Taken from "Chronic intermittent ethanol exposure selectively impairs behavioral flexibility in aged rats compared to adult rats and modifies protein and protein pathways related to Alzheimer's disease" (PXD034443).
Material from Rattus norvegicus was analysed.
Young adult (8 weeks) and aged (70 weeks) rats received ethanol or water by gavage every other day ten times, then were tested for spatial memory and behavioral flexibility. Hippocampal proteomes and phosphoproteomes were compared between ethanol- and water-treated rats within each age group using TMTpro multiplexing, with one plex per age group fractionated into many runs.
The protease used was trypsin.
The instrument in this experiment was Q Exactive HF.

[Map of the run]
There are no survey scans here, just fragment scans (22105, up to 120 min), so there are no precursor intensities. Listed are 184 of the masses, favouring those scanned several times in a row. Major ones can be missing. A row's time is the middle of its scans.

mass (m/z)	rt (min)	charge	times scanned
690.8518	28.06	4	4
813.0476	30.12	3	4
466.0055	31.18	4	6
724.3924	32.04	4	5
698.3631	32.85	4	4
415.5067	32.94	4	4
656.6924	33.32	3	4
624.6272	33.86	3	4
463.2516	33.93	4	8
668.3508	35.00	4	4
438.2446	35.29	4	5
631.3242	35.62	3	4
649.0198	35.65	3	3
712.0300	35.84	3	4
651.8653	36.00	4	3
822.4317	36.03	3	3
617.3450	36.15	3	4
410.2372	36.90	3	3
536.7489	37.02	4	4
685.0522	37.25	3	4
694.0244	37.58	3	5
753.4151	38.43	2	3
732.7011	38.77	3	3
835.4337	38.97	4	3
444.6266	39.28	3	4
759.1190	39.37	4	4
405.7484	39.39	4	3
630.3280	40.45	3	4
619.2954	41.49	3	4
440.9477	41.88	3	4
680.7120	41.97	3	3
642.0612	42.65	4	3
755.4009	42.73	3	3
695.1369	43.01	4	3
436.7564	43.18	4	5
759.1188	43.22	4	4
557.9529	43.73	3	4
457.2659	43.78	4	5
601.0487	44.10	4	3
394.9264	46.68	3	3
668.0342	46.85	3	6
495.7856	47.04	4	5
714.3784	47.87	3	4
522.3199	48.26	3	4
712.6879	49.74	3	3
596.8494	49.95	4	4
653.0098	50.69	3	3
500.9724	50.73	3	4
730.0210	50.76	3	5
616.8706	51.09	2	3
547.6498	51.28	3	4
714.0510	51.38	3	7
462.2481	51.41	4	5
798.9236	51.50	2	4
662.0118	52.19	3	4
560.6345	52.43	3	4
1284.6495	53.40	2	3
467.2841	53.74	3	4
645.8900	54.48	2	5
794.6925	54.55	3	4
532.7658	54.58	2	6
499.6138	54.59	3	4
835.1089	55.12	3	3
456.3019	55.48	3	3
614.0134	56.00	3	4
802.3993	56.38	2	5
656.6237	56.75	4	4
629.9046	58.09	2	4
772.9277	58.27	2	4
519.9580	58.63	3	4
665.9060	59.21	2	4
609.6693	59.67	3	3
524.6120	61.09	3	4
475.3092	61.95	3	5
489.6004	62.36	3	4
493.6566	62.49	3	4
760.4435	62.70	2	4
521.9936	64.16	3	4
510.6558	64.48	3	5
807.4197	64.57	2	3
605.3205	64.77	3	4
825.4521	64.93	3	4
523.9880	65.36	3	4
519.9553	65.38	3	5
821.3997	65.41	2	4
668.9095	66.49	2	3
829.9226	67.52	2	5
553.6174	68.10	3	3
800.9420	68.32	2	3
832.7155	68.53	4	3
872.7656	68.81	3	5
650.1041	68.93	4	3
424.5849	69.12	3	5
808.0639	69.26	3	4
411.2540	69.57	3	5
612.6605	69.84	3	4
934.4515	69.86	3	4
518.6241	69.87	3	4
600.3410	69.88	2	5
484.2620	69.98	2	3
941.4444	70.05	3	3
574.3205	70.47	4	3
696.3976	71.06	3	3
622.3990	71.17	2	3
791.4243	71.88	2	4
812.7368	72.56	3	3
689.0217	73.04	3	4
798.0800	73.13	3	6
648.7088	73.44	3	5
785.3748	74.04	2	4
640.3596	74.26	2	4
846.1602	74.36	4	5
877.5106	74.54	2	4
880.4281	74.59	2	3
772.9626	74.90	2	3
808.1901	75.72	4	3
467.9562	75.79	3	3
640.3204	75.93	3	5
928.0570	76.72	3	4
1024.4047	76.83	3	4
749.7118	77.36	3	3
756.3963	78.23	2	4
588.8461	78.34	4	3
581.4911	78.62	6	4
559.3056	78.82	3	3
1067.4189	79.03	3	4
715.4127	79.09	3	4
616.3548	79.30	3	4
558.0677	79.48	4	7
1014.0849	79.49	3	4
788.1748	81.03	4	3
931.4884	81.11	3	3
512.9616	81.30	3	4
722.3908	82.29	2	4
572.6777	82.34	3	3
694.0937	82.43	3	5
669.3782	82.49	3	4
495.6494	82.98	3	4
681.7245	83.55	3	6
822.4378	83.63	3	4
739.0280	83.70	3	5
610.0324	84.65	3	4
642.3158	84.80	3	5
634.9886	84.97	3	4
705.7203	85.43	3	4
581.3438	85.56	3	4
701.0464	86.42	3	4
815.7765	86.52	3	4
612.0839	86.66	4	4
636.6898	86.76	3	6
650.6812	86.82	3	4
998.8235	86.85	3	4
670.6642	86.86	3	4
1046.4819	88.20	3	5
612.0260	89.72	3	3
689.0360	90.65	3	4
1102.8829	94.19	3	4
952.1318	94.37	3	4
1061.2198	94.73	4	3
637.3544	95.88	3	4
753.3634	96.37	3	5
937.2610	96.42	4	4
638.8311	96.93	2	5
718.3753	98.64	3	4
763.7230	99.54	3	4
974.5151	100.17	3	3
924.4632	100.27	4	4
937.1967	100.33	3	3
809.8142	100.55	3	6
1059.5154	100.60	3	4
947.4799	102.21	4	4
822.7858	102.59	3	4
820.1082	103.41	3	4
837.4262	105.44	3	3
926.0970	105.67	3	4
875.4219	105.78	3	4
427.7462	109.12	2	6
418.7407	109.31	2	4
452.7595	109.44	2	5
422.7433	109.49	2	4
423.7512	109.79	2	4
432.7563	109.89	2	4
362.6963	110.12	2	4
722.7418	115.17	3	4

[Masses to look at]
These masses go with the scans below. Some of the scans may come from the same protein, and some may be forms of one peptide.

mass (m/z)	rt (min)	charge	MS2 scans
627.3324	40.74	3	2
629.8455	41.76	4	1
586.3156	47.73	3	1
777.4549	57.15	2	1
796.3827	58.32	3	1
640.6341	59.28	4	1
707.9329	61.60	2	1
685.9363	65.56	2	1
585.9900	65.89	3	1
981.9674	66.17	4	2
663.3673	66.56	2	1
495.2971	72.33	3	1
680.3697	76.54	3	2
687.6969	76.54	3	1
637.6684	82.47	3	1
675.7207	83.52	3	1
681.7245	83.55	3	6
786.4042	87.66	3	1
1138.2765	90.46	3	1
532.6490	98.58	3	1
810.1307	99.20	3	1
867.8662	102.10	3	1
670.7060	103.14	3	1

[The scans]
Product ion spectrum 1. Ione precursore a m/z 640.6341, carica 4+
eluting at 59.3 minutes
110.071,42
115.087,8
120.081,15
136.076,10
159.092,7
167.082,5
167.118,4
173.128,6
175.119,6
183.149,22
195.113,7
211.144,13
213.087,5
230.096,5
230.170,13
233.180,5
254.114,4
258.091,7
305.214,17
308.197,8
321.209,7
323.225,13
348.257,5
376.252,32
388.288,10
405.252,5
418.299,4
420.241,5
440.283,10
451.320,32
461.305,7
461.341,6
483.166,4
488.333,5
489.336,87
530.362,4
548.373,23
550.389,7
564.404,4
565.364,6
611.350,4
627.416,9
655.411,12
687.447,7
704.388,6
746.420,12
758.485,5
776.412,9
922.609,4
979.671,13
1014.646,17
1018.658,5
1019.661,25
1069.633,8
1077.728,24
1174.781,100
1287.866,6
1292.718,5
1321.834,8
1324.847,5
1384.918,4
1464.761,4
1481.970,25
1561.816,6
Fragment assignments:
internal PP-CO	167.118
internal IP-CO	183.149
internal PP	195.113
internal IP	211.144
internal PC(+57.02)-CO	230.096
internal PC(+57.02)	258.091
tag ion	305.214
internal PPL	308.197
a1	348.257
b1	376.252
internal PPLP	405.252
y1	451.320
a2	461.341
b2	489.336
y2-H2O	530.362
y2	548.373
internal PPK(+304.21)	627.416
b4	746.420
y4	1077.728
y5	1174.781
y6	1287.866
y7	1384.918
y8	1481.970
Suggested sequence: (+304.21)-AIPC(+57.02)SSSAPPLPPK(+304.21)PK(+304.21)
Confidence: 99%
From: Protein FAM110B (Fam110b, Q5BJX5)

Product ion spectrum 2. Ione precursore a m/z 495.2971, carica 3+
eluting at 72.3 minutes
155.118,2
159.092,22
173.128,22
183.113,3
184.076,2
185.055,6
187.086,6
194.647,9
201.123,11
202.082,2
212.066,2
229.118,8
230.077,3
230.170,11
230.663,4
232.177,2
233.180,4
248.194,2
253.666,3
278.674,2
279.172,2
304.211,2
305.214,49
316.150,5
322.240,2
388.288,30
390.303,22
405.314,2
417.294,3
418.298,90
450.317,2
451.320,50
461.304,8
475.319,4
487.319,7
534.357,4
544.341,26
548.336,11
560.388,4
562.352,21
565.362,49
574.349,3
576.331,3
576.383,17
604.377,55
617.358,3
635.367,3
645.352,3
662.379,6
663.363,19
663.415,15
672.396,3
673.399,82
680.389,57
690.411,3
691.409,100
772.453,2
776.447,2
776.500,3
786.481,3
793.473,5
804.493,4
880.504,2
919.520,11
Fragment assignments:
immonium W	159.092
internal SL-CO	173.128
internal SL-H2O	183.113
internal SL	201.123
internal DN-CO	202.082
internal LD	229.118
internal DN	230.077
tag ion	305.214
internal SLD	316.150
a1	390.303
b1	418.298
y1	451.320
y2-NH3	548.336
y2	565.362
a2	576.383
b2	604.377
y3-H2O	662.379
y3-NH3	663.363
a3	663.415
b3-H2O	673.399
y3	680.389
b3	691.409
y4-NH3	776.447
a4	776.500
b4-H2O	786.481
y4	793.473
b4	804.493
y5	880.504
b5	919.520
Suggested sequence: (+304.21)-LWSLDNK(+304.21)
Confidence: 99%
From: Striatin 4 (Strn4, A0A8I6AK86)

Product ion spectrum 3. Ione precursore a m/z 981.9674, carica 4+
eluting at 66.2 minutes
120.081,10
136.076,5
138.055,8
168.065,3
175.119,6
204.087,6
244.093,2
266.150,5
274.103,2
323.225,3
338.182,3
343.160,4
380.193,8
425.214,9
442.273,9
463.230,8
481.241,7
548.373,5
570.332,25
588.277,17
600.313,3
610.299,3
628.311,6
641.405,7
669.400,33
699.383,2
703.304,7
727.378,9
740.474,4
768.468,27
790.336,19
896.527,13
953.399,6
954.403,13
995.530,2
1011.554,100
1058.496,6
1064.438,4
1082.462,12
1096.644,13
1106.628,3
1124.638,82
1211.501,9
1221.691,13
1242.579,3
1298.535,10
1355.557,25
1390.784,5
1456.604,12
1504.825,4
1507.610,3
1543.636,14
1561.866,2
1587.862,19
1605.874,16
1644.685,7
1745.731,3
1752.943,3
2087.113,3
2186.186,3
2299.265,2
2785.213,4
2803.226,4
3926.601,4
Fragment assignments:
immonium F	120.081
immonium Y	136.076
y1	175.119
internal QD	244.093
internal PPA	266.150
internal TGD	274.103
y2	338.182
internal VQD	343.160
internal PPAN	380.193
y3	425.214
b1	442.273
internal PPANT	481.241
b2	570.332
y4	588.277
internal PPANTF	628.311
a3	641.405
b3	669.400
y5	703.304
a4	740.474
b4	768.468
y6	790.336
b5	896.527
y7	953.399
b6	1011.554
y8-NH3	1064.438
a7	1096.644
b7-H2O	1106.628
b7	1124.638
b8	1221.691
Suggested sequence: (+304.21)-HQVVQDLPPANTFVGTGDTTSTGSEQYSDYSYR
Confidence: 99%
From: Protocadherin 1 (Pcdh1, A0A8I5XVV3)

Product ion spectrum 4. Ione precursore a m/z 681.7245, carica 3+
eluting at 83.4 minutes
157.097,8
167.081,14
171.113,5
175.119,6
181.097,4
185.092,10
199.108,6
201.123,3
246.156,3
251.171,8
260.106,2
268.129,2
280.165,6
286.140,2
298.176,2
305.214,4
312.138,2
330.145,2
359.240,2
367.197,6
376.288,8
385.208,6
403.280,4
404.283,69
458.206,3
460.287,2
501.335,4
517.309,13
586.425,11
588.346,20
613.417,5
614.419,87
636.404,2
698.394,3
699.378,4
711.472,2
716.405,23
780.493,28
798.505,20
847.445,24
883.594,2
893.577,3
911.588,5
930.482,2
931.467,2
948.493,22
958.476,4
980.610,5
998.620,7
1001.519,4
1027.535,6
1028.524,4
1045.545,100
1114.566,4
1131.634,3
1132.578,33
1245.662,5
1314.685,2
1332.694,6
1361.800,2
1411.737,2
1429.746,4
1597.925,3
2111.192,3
Fragment assignments:
internal PS-CO	157.097
internal PS-H2O	167.081
internal PT-CO	171.113
y1	175.119
internal PT-H2O	181.097
internal PS	185.092
internal PT	199.108
internal SL	201.123
y2	246.156
internal MQ	260.106
internal SPT-H2O	268.129
internal LPS-H2O	280.165
internal SPT	286.140
internal LPS	298.176
tag ion	305.214
internal PTM-H2O	312.138
internal PTM	330.145
y3	359.240
a1	376.288
internal PSLS	385.208
b1	404.283
internal PTMQ	458.206
y4	460.287
b2	501.335
y5	517.309
a3	586.425
y6	588.346
b3	614.419
y7-H2O	698.394
y7-NH3	699.378
b4	711.472
y7	716.405
b5-H2O	780.493
b5	798.505
y8	847.445
a6	883.594
b6-H2O	893.577
b6	911.588
y9-H2O	930.482
y9-NH3	931.467
y9	948.493
b7-H2O	980.610
b7	998.620
y10-H2O	1027.535
y10-NH3	1028.524
y10	1045.545
y11-H2O	1114.566
y11	1132.578
y12	1245.662
y13-H2O	1314.685
y13	1332.694
y14-H2O	1411.737
y14	1429.746
Suggested sequence: (+304.21)-VPLPSLSPTMQAGTIAR
Confidence: 99%
From: Dihydrolipoyllysine-residue acetyltransferase component of pyruvate dehydrogenase complex, mitochondrial (Dlat, P08461)

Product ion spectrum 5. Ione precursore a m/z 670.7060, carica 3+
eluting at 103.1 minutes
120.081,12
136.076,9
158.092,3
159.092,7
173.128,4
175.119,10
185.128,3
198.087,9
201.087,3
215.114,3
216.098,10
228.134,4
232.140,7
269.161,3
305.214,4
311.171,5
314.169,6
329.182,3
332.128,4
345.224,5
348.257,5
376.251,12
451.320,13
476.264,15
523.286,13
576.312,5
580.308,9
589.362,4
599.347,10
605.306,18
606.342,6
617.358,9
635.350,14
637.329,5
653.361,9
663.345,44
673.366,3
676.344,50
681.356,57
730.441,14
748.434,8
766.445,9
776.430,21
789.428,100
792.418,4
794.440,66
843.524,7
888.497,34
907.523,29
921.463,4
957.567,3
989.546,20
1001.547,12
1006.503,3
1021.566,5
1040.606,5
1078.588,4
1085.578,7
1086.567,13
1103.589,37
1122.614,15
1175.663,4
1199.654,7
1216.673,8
Fragment assignments:
y1-NH3	158.092
y1	175.119
internal IA	185.128
internal NT-H2O	198.087
internal AE	201.087
y2-NH3	215.114
internal NT	216.098
internal LN	228.134
y2	232.140
tag ion	305.214
internal LNT-H2O	311.171
internal IAE	314.169
internal LNT	329.182
internal AEM	332.128
y3	345.224
a1	348.257
b1	376.251
y4	476.264
b2	523.286
b3	580.308
y5	605.306
b4-CH4SO	617.358
a4	653.361
b4-H2O	663.345
y6	676.344
b4	681.356
b5-CH4SO	730.441
a5	766.445
b5-H2O	776.430
y7	789.428
b5	794.440
b6-CH4SO	843.524
y8	888.497
b6	907.523
b7-CH4SO	957.567
y9	989.546
b7	1021.566
y10-H2O	1085.578
y10-NH3	1086.567
y10	1103.589
b8	1122.614
y11-NH3	1199.654
y11	1216.673
Suggested sequence: (+304.21)-AM(+15.99)GTLLNTVIAEMIGR
Confidence: 99%
From: Centromere/kinetochore protein zw10 homolog (Zw10, Q4V8C2)

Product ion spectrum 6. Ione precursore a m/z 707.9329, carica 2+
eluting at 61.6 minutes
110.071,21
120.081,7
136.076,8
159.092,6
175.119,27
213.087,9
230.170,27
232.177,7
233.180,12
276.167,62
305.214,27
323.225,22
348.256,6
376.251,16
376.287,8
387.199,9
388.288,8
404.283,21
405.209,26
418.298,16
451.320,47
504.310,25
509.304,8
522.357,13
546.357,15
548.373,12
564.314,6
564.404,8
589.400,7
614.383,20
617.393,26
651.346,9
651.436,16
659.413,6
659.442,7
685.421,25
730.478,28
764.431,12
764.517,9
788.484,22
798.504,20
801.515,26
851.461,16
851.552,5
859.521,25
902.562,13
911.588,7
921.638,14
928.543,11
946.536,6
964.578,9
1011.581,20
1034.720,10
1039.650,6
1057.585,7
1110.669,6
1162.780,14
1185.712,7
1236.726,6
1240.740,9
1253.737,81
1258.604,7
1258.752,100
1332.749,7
Fragment assignments:
tag ion	305.214
a1	376.287
b1	404.283
y1	451.320
b2	564.314
y2	564.404
b3	651.346
y3	651.436
b4	764.431
y4	764.517
b5	851.461
y5	851.552
b6-H2O	946.536
y6	1011.581
Suggested sequence: (+304.21)-VC(+57.02)SLSLK(+304.21)
Confidence: 99%
From: Ecotropic viral integration site 5 (Evi5, A0A8I5ZM01)

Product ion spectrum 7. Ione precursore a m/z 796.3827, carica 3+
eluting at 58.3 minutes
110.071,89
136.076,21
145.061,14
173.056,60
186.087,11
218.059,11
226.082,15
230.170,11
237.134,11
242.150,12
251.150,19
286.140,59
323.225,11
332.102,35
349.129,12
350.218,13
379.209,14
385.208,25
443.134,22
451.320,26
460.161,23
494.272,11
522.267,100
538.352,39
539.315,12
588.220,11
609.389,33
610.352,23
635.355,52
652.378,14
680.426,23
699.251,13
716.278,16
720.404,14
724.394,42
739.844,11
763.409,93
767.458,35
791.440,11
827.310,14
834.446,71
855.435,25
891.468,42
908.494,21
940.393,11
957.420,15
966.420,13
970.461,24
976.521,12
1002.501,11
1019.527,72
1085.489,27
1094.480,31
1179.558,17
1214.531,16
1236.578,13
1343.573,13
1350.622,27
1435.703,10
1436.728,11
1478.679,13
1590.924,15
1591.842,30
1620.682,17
Fragment assignments:
immonium Y	136.076
y1	451.320
y2	538.352
b2	539.315
y3	609.389
b3	610.352
y4	680.426
b4	724.394
y5	767.458
b5	855.435
b6	970.461
b7	1085.489
b8	1214.531
b9	1343.573
b11	1620.682
Suggested sequence: (+304.21)-SFANMDDEENYSAASK(+304.21)
Confidence: 99%
From: Centromere/kinetochore protein zw10 homolog (Zw10, Q4V8C2)

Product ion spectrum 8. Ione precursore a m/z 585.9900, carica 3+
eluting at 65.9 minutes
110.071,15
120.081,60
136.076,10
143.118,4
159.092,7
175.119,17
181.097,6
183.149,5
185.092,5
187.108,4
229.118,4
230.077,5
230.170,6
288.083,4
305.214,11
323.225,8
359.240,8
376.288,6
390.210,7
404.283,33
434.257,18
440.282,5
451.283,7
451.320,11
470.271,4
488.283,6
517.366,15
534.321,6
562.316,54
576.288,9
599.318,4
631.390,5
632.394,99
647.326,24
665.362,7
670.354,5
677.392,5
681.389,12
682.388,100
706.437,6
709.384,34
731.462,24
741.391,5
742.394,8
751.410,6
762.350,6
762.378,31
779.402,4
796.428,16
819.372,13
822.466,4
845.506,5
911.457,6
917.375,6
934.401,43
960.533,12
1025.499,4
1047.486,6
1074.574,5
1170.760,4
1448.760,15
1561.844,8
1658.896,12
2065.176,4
Fragment assignments:
y1	175.119
internal LD	229.118
internal ND	230.077
tag ion	305.214
y3	359.240
a1	376.288
y7-NH3^2+	390.210
b1	404.283
y4-H2O	470.271
y4	488.283
b2	517.366
b3	632.394
y6-NH3	665.362
y6	682.388
b4	731.462
y7-NH3	779.402
y7	796.428
b5	845.506
y8	911.457
b6	960.533
y9	1025.499
b7	1074.574
Suggested sequence: (+304.21)-VLDVNDNPPELAR
Confidence: 99%
From: Cadherin 18 (Cdh18, F1M702)

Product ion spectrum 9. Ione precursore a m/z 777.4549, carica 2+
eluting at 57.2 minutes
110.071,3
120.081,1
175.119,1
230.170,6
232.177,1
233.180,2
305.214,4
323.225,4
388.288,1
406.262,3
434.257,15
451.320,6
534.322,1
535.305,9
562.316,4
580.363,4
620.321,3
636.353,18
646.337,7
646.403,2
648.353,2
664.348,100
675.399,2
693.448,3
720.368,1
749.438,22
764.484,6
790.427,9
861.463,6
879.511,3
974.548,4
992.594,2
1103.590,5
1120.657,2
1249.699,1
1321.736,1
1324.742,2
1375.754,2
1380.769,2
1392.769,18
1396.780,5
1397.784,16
Fragment assignments:
tag ion	305.214
a1	406.262
b1	434.257
y1	451.320
a2	534.322
b2	562.316
y2	580.363
b3	675.399
y3	693.448
y4	764.484
b4	790.427
b5	861.463
y5	879.511
b6	974.548
y6	992.594
b7	1103.590
y7	1120.657
Suggested sequence: (+304.21)-EQLDALEK(+304.21)
Confidence: 99%
From: Intersectin 2 (Itsn2, A0A8I6A8K6)

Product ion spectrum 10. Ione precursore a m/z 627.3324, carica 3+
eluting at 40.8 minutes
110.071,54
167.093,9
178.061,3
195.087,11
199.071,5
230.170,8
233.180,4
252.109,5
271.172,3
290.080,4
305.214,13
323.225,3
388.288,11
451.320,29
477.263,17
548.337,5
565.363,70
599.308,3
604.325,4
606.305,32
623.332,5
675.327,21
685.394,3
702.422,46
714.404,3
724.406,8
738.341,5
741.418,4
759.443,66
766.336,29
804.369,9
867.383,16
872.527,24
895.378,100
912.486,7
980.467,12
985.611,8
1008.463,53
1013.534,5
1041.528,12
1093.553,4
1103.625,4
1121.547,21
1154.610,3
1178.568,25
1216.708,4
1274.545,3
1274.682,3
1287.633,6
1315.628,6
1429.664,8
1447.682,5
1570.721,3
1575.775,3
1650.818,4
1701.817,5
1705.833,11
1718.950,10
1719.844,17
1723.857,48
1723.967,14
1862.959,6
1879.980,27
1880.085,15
Fragment assignments:
immonium H	110.071
internal GH-CO	167.093
internal GH	195.087
internal HN	252.109
internal EC(+57.02)	290.080
tag ion	305.214
y1	451.320
b2	477.263
y2-NH3	548.337
y2	565.363
b3	606.305
y3-NH3	685.394
y3	702.422
a4	738.341
y4	759.443
b4	766.336
a5	867.383
y5	872.527
b5	895.378
a6	980.467
y6	985.611
b6	1008.463
a7	1093.553
b7	1121.547
b8	1178.568
y8	1274.682
a9	1287.633
b9	1315.628
b10	1429.664
parent	1879.980
Suggested sequence: (+304.21)-GDEC(+57.02)ELLGHNK(+304.21)
Confidence: 99%
From: Elongation factor Tu, mitochondrial (Tufm, P85834)

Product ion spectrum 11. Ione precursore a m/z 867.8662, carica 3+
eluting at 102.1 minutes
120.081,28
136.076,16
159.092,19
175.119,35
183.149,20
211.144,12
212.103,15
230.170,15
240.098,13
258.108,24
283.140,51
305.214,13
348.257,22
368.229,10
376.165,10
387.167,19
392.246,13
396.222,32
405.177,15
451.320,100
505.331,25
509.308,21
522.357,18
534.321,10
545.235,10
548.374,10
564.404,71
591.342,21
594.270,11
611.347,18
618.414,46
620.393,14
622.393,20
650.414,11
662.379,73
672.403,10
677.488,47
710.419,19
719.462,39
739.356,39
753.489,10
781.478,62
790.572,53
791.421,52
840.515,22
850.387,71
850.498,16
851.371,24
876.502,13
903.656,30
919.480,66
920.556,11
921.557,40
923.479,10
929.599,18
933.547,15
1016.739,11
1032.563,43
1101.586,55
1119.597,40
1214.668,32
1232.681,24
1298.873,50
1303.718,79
Fragment assignments:
internal EQ-H2O	240.098
internal EQ	258.108
internal PGQ	283.140
tag ion	305.214
a1	348.257
internal PGQL	396.222
y1	451.320
internal PGQLI	509.308
b3	534.321
y2	564.404
b4	591.342
internal PGQLIL	622.393
b5	662.379
y3	677.488
y4	790.572
b6	791.421
y5	903.656
b7	919.480
y6	1016.739
b8	1032.563
b9-H2O	1101.586
b9	1119.597
b10-H2O	1214.668
b10	1232.681
y9	1298.873
b11	1303.718
Suggested sequence: (+304.21)-AASGAEQLSLAPGQLILILK(+304.21)
Confidence: 99%
From: Intersectin 2 (Itsn2, A0A8I6A8K6)

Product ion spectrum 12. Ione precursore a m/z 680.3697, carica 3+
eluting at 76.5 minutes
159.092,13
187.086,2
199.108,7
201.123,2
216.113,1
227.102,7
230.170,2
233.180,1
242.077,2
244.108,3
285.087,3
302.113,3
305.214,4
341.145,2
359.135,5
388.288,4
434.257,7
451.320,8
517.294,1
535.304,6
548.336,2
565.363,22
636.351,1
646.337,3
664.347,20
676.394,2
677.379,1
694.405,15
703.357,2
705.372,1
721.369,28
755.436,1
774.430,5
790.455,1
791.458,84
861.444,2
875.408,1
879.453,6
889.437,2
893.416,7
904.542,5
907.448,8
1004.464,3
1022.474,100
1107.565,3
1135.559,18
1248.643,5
Fragment assignments:
immonium W	159.092
internal PE-CO	199.108
internal GW-CO	216.113
internal PE	227.102
internal GW	244.108
internal WD	302.113
tag ion	305.214
internal PEN	341.145
internal GWD	359.135
b1	434.257
y1	451.320
b2-H2O	517.294
b2	535.304
y2-NH3	548.336
y2	565.363
a3	636.351
b3-H2O	646.337
b3	664.347
y3-H2O	676.394
y3-NH3	677.379
y3	694.405
b4-H2O	703.357
b4	721.369
y4-NH3	774.430
y4	791.458
a5	879.453
b5-H2O	889.437
y5	904.542
b5	907.448
b6-H2O	1004.464
b6	1022.474
a7	1107.565
b7	1135.559
b8	1248.643
Suggested sequence: (+304.21)-ETEGWDILPENK(+304.21)
Confidence: 99%
From: Aspartyl aminopeptidase (Dnpep, A6JW17)

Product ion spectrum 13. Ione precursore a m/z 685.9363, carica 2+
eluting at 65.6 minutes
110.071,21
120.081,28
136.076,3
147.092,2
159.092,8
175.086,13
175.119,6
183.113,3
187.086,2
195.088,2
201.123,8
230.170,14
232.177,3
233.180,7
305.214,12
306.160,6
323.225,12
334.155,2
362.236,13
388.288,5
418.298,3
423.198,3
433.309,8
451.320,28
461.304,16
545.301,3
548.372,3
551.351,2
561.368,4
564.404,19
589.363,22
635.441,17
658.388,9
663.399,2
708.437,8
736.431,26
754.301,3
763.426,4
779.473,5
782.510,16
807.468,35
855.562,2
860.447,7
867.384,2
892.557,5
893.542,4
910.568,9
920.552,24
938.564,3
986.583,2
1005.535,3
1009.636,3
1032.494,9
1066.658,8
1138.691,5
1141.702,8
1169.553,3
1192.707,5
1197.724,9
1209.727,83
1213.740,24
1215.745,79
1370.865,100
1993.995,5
Fragment assignments:
immonium F	120.081
tag ion	305.214
b1	362.236
a2	433.309
y1	451.320
b2	461.304
a3	561.368
y2	564.404
b3	589.363
y3	635.441
a4	708.437
b4	736.431
a5	779.473
y4	782.510
b5	807.468
a6	892.557
y5-NH3	893.542
y5	910.568
b6	920.552
y6	1009.636
parent	1370.865
Suggested sequence: (+304.21)-GVQFALK(+304.21)
Confidence: 99%
From: Phosphatidylglycerophosphatase and protein-tyrosine phosphatase 1 (Ptpmt1, P0C089)

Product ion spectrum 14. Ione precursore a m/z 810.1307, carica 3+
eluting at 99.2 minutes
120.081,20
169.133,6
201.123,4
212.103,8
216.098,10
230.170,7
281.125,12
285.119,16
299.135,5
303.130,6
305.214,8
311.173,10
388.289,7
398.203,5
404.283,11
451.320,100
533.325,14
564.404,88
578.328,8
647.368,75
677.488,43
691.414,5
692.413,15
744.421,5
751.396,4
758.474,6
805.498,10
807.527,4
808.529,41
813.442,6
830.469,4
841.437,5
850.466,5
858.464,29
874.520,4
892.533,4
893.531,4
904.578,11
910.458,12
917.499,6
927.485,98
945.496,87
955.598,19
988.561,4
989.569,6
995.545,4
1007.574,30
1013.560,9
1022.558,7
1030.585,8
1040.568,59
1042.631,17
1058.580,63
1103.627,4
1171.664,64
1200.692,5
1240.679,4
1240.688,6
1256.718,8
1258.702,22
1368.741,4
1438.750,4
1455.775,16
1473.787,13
Fragment assignments:
immonium F	120.081
internal SL	201.123
internal NP	212.103
internal SQ	216.098
internal PNS-H2O	281.125
internal SQS-H2O	285.119
internal PNS	299.135
internal SQS	303.130
tag ion	305.214
b1	404.283
y1	451.320
b2	533.325
y2	564.404
b3	647.368
y3	677.488
b4	744.421
y4	808.529
a5	830.469
b5-NH3	841.437
b5	858.464
a6	917.499
b6-H2O	927.485
b6	945.496
y5	955.598
a7	1030.585
b7-H2O	1040.568
y6	1042.631
b7	1058.580
b8	1171.664
b9-H2O	1240.688
b9	1258.702
b10-H2O	1368.741
b11-H2O	1455.775
b11	1473.787
Suggested sequence: (+304.21)-VENPNSLISQSFMLLK(+304.21)
Confidence: 99%
From: Ankyrin 3 (Ank3, A0ABK0M8U1)

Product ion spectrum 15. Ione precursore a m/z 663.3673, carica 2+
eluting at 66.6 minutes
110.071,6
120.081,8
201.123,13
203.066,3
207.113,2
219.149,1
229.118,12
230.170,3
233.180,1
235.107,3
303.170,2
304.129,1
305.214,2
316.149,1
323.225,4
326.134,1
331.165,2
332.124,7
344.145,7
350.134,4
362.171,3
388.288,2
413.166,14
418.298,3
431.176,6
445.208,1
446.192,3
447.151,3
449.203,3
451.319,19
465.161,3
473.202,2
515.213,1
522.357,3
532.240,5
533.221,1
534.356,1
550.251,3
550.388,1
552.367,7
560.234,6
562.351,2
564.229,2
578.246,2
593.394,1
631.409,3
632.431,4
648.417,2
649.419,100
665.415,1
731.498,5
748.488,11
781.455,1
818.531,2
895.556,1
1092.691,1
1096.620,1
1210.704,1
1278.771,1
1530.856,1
Fragment assignments:
immonium F	120.081
a2	201.123
internal DS	203.066
internal SF-CO	207.113
b2	229.118
internal SF	235.107
tag ion	305.214
a3	316.149
b3-H2O	326.134
internal DSF-H2O	332.124
b3	344.145
internal DSF	350.134
b4-H2O	413.166
b4	431.176
internal DSFV	449.203
y1	451.319
y2-H2O	534.356
a5	550.251
y2	552.367
b5-H2O	560.234
b5	578.246
y3-H2O	631.409
y3	649.419
y4	748.488
y5	895.556
y8	1210.704
Suggested sequence: DIDSFVPTK(+304.21)
Confidence: 99%
From: Dihydrolipoyllysine-residue acetyltransferase component of pyruvate dehydrogenase complex, mitochondrial (Dlat, P08461)

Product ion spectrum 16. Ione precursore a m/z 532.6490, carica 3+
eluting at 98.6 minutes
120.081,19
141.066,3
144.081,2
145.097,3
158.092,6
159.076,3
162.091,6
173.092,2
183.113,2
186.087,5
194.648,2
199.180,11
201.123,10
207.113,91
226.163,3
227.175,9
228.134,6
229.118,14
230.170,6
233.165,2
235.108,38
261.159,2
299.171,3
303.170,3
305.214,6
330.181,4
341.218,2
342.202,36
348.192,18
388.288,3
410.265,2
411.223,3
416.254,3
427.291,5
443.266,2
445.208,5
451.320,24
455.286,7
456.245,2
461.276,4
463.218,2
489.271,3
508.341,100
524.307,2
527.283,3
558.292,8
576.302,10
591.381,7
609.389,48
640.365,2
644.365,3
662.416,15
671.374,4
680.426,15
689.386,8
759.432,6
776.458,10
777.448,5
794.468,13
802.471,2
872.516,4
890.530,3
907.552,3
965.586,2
Fragment assignments:
immonium F	120.081
internal TG-H2O	141.066
internal AT-CO	145.097
internal NA-CO	158.092
internal TG	159.076
internal AT	173.092
internal NA	186.087
internal LL-CO	199.180
internal LD-CO	201.123
a2	207.113
y1^2+	226.163
internal LL	227.175
internal LN	228.134
internal LD	229.118
internal FL-CO	233.165
b2	235.108
internal FL	261.159
internal LNA	299.171
tag ion	305.214
b3-H2O	330.181
internal LLN	341.218
internal LLD	342.202
b3	348.192
b4-H2O	443.266
y1	451.320
internal LLDL	455.286
internal DLLN	456.245
b4	461.276
internal FLLD	489.271
y2	508.341
b5-H2O	558.292
b5	576.302
y3-H2O	591.381
y3	609.389
y4-H2O	662.416
b6-H2O	671.374
y4	680.426
b6	689.386
y5-H2O	776.458
y5-NH3	777.448
y5	794.468
b7	802.471
y6-NH3	890.530
y6	907.552
Suggested sequence: SFLLDLLNATGK(+304.21)
Confidence: 99%
From: RNA helicase (Ddx3x, D4ADE8)

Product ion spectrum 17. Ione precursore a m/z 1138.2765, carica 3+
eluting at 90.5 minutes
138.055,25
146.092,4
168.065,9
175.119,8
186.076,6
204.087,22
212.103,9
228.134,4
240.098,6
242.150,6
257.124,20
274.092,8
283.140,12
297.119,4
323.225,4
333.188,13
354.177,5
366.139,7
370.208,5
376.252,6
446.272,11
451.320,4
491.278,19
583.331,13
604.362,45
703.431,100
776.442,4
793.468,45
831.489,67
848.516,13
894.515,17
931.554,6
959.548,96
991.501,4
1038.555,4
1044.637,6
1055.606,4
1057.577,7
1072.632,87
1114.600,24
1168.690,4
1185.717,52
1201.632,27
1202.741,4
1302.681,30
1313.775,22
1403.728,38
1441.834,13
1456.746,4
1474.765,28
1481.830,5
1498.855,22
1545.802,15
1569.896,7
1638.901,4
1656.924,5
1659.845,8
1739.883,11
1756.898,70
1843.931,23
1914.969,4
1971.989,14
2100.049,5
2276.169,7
Fragment assignments:
y1	175.119
internal PN	212.103
internal VQ	228.134
internal QL	242.150
internal QQ	257.124
internal PNA	283.140
y3	333.188
internal PNAA	354.177
internal QQL	370.208
b1	376.252
y4	446.272
b2	491.278
y5	583.331
b3	604.362
b4	703.431
y7-NH3	776.442
y7	793.468
b5	831.489
y8	894.515
a6	931.554
b6	959.548
a7	1044.637
b7-NH3	1055.606
y9	1057.577
b7	1072.632
y10	1114.600
b8-NH3	1168.690
b8	1185.717
y11	1201.632
y12	1302.681
b9	1313.775
y13	1403.728
b10	1441.834
y14-H2O	1456.746
y14	1474.765
b11-NH3	1481.830
b11	1498.855
y15	1545.802
b12	1569.896
b13-H2O	1638.901
b13	1656.924
y16	1659.845
y17-NH3	1739.883
y17	1756.898
y18	1843.931
y19	1914.969
y20	1971.989
y21	2100.049
Suggested sequence: (+304.21)-ADIVQQLLQQGASPNAATTSGYTPLHLSAR
Confidence: 99%
From: Ankyrin 3 (Ank3, A0ABK0M8U1)

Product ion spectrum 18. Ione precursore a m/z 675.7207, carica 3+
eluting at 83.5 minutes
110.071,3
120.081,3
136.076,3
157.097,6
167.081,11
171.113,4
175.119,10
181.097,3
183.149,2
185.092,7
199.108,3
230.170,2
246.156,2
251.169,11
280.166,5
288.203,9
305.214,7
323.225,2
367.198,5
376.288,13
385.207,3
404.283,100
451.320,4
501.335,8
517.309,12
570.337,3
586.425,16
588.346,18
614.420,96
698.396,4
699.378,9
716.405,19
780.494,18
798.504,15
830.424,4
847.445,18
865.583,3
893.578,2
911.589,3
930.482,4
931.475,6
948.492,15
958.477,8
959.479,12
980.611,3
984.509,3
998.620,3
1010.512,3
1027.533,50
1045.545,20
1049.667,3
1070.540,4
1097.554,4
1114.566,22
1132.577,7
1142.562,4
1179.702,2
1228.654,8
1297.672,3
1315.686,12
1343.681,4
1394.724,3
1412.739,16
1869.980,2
Against scan 4, this peptide measures about 18.01 Da lighter. Recurring here: scan 4's b6, b7, y1, y2, y5, y6, y7 and y8. Shifted by that mass: scan 4's y9 to 930.482, y10 to 1027.533, y11 to 1114.566.
Fragment assignments:
internal PS-CO	157.097
internal PS-H2O	167.081
y1	175.119
internal PT(-18.01)	181.097
internal PS	185.092
y2	246.156
tag ion	305.214
a1	376.288
internal PSLS	385.207
b1	404.283
b2	501.335
y5	517.309
y6-H2O	570.337
a3	586.425
y6	588.346
b3	614.420
y7-H2O	698.396
y7-NH3	699.378
y7	716.405
b5-H2O	780.494
b5	798.504
y8-NH3	830.424
y8	847.445
b6-H2O	893.578
b6	911.589
y9	930.482
b7-H2O	980.611
b7	998.620
y10-NH3	1010.512
y10	1027.533
y11	1114.566
Suggested sequence: (+304.21)-VPLPSLSPT(-18.01)MQAGTIAR
Confidence: 70%
Alternatives: (+304.21)-VPLPSLS(-18.01)PTMQAGTIAR (5%)
These differ only in where the modification sits.
From: Dihydrolipoyllysine-residue acetyltransferase component of pyruvate dehydrogenase complex, mitochondrial (Dlat, P08461), if the peptide is right

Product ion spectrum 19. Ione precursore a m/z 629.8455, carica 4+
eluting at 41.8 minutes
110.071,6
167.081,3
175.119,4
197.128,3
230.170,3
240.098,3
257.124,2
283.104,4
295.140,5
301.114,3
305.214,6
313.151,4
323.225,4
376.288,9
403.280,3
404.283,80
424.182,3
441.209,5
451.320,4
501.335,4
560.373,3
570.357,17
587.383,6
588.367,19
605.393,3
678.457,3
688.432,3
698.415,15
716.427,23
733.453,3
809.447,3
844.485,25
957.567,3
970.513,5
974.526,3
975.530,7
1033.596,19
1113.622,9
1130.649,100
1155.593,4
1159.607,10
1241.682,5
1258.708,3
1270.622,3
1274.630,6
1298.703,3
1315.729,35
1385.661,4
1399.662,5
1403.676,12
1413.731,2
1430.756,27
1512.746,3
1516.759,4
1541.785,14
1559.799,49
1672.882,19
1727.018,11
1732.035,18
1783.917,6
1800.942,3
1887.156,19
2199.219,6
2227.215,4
Fragment assignments:
y1	175.119
internal QQ	257.124
internal PSQ-H2O	295.140
internal DGQ	301.114
tag ion	305.214
internal PSQ	313.151
a1	376.288
b1	404.283
internal PSQQ	441.209
b2	501.335
a3	560.373
b3-H2O	570.357
b3	588.367
y3	678.457
a4	688.432
b4-H2O	698.415
b4	716.427
b5	844.485
b6	957.567
y6	1033.596
y7-NH3	1113.622
y7	1130.649
y8-NH3	1241.682
y8	1258.708
y9-NH3	1298.703
y9	1315.729
y10-NH3	1413.731
y10	1430.756
y11-H2O	1541.785
y11	1559.799
y12	1672.882
y13-NH3	1783.917
y13	1800.942
Suggested sequence: (+304.21)-VPSQQIEDGQPPEEAK(+304.21)R
Confidence: 99%
From: Ankyrin 3 (Ank3, A0ABK0M8U1)

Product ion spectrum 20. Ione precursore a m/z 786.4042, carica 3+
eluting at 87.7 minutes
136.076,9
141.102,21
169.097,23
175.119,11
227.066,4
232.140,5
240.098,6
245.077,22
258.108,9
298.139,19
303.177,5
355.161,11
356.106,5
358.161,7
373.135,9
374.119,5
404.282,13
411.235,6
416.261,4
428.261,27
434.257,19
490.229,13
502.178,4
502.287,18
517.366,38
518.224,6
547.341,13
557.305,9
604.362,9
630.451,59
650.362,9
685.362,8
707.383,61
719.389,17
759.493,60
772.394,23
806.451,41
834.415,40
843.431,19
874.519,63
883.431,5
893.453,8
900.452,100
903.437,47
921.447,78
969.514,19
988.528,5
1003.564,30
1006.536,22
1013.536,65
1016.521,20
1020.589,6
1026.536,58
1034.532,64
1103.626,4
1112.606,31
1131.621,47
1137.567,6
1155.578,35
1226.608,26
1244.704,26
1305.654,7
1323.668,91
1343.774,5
Fragment assignments:
immonium Y	136.076
internal PA-CO	141.102
internal PA	169.097
y1	175.119
internal AEG-H2O	240.098
internal AEG	258.108
internal PAE	298.139
y3	303.177
internal PAEG	355.161
y4	416.261
b1	434.257
internal PAEGY	518.224
b2	547.341
b3	604.362
y6	650.362
y7	707.383
b4	719.389
y8	806.451
b5	834.415
a6	893.453
b6-H2O	903.437
b6	921.447
y9	969.514
a7	1006.536
b7-H2O	1016.521
y10	1026.536
b7	1034.532
y11-H2O	1137.567
y11	1155.578
y12	1226.608
y13-H2O	1305.654
y13	1323.668
Suggested sequence: (+304.21)-ELGDDSLPAEGYVGFSLGAR
Confidence: 99%
From: Ankyrin 3 (Ank3, A0ABK0M8U1)

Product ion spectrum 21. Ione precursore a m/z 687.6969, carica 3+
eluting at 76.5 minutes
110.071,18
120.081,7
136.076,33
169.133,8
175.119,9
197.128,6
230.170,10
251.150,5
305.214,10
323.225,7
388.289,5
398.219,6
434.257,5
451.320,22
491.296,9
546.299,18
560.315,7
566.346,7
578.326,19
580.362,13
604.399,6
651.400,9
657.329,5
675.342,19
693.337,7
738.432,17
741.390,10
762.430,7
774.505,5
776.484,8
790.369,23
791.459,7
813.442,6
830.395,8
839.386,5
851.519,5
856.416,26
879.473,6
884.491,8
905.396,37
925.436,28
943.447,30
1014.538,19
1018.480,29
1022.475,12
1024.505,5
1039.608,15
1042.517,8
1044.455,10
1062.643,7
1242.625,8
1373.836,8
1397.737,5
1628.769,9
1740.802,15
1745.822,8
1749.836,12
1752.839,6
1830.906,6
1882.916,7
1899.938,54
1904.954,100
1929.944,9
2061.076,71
Fragment assignments:
tag ion	305.214
b1	434.257
y1	451.320
y4	791.459
b6	1044.455
y9	1397.737
parent	2061.076
Suggested sequence: (+304.21)-ETEGWDILPENK(+304.21), carrying a sodium ion in place of a proton (+21.982 Da) at an undetermined site
Confidence: 40%
From: Aspartyl aminopeptidase (Dnpep, A6JW17), if the peptide is right

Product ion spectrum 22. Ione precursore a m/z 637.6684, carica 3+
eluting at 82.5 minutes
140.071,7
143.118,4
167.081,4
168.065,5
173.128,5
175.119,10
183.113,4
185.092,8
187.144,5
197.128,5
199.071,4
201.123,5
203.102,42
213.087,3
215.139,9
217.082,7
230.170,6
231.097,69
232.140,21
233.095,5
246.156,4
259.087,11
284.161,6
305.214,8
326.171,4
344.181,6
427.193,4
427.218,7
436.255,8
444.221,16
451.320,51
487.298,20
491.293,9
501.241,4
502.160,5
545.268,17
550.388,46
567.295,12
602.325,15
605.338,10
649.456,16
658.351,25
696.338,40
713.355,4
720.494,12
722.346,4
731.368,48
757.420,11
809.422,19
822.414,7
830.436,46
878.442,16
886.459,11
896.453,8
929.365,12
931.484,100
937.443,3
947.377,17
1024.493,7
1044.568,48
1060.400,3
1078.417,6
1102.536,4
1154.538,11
Fragment assignments:
a2	233.095
tag ion	305.214
y1	451.320
b5-H2O	502.160
y2	550.388
y3	649.456
y4	720.494
b9-H2O	929.365
b9	947.377
b10-H2O	1060.400
b10	1078.417
Suggested sequence: EMSGDLEQGMLAVVK(+304.21)
Confidence: 85%
From: Annexin (Anxa11, A0ABK0LL21)

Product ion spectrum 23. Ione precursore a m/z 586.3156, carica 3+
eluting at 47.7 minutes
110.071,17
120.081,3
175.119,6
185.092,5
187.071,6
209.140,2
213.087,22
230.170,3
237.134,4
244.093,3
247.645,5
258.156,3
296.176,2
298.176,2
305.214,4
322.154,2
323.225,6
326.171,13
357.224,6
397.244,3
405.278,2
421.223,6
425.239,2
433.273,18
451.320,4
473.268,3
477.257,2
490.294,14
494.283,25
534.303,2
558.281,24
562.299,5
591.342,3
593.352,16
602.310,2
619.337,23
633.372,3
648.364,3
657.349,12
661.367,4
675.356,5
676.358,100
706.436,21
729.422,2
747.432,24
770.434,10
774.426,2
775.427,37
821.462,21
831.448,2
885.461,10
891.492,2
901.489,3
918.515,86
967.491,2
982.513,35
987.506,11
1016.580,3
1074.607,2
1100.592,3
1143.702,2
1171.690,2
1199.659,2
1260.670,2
Fragment assignments:
immonium H	110.071
y1	175.119
internal PD-CO	185.092
internal GE	187.071
internal VH-CO	209.140
internal PD	213.087
internal VH	237.134
internal GEG	244.093
y2-CH4SO	258.156
tag ion	305.214
y2	322.154
internal PDL	326.171
y3-CH4SO	357.224
a1	405.278
y3	421.223
internal VPDL	425.239
b1	433.273
b2-NH3	473.268
b2	490.294
y4-CH4SO	494.283
y4	558.281
internal PDLVH	562.299
a3	591.342
y5-CH4SO	593.352
b3-NH3	602.310
b3	619.337
a4	648.364
y5	657.349
internal PDLVHV	661.367
b4	676.358
y6-CH4SO	706.436
a5	747.432
y6	770.434
b5	775.427
y7-CH4SO	821.462
y7	885.461
y8-CH4SO	918.515
y8	982.513
b7	987.506
y10-CH4SO	1074.607
b8	1100.592
b9	1199.659
y12-CH4SO	1260.670
Suggested sequence: (+304.21)-QGEGVPDLVHVM(+15.99)R
Confidence: 99%
From: Protein phosphatase 1A (Ppm1a, P20650)

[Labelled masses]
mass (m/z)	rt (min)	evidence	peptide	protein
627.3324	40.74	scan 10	(+304.21)-GDEC(+57.02)ELLGHNK(+304.21)	Tufm
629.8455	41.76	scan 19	(+304.21)-VPSQQIEDGQPPEEAK(+304.21)R	Ank3
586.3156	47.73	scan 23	(+304.21)-QGEGVPDLVHVM(+15.99)R	Ppm1a
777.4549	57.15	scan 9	(+304.21)-EQLDALEK(+304.21)	Itsn2
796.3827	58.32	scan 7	(+304.21)-SFANMDDEENYSAASK(+304.21)	Zw10
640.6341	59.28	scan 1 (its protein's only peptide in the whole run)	(+304.21)-AIPC(+57.02)SSSAPPLPPK(+304.21)PK(+304.21)	Fam110b (rests on one peptide)
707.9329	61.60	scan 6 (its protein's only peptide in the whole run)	(+304.21)-VC(+57.02)SLSLK(+304.21)	Evi5 (rests on one peptide)
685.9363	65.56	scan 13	(+304.21)-GVQFALK(+304.21)	Ptpmt1
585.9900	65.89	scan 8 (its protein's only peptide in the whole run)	(+304.21)-VLDVNDNPPELAR	Cdh18 (rests on one peptide)
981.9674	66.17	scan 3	(+304.21)-HQVVQDLPPANTFVGTGDTTSTGSEQYSDYSYR	Pcdh1
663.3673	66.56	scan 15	DIDSFVPTK(+304.21)	Dlat
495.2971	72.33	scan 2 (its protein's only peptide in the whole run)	(+304.21)-LWSLDNK(+304.21)	Strn4 (rests on one peptide)
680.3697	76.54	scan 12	(+304.21)-ETEGWDILPENK(+304.21)	Dnpep
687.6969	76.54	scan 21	(+304.21)-ETEGWDILPENK(+304.21) with a sodium ion in place of a proton (+21.982 Da) (unlocalised) (only a guess)	Dnpep, if the peptide is right
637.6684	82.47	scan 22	EMSGDLEQGMLAVVK(+304.21)	Anxa11
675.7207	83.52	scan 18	(+304.21)-VPLPSLSPT(-18.01)MQAGTIAR (uncertain)	Dlat, if the peptide is right
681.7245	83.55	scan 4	(+304.21)-VPLPSLSPTMQAGTIAR	Dlat
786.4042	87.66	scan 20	(+304.21)-ELGDDSLPAEGYVGFSLGAR	Ank3
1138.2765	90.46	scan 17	(+304.21)-ADIVQQLLQQGASPNAATTSGYTPLHLSAR	Ank3
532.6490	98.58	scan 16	SFLLDLLNATGK(+304.21)	Ddx3x
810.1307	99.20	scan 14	(+304.21)-VENPNSLISQSFMLLK(+304.21)	Ank3
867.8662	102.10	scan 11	(+304.21)-AASGAEQLSLAPGQLILILK(+304.21)	Itsn2
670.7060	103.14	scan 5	(+304.21)-AM(+15.99)GTLLNTVIAEMIGR	Zw10

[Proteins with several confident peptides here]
- Scans 4 and 15: 2 peptides of Dihydrolipoyllysine-residue acetyltransferase component of pyruvate dehydrogenase complex, mitochondrial (Dlat, P08461). These scans cover residues 85-101 and 374-382 of its 632 residues. Scan 18 may belong here too.
- Scans 5 and 7: 2 peptides of Centromere/kinetochore protein zw10 homolog (Zw10, Q4V8C2). These scans cover residues 607-622 and 650-665 of its 777 residues.
- Scans 9 and 11: 2 peptides of Intersectin 2 (Itsn2, A0A8I6A8K6). These scans cover residues 631-638 and 1084-1103 of its 1716 residues.
- Scans 14, 17, 19 and 20: 4 peptides of Ankyrin 3 (Ank3, A0ABK0M8U1). These scans cover residues 495-524, 853-872, 2631-2647 and 4040-4055 of its 4292 residues.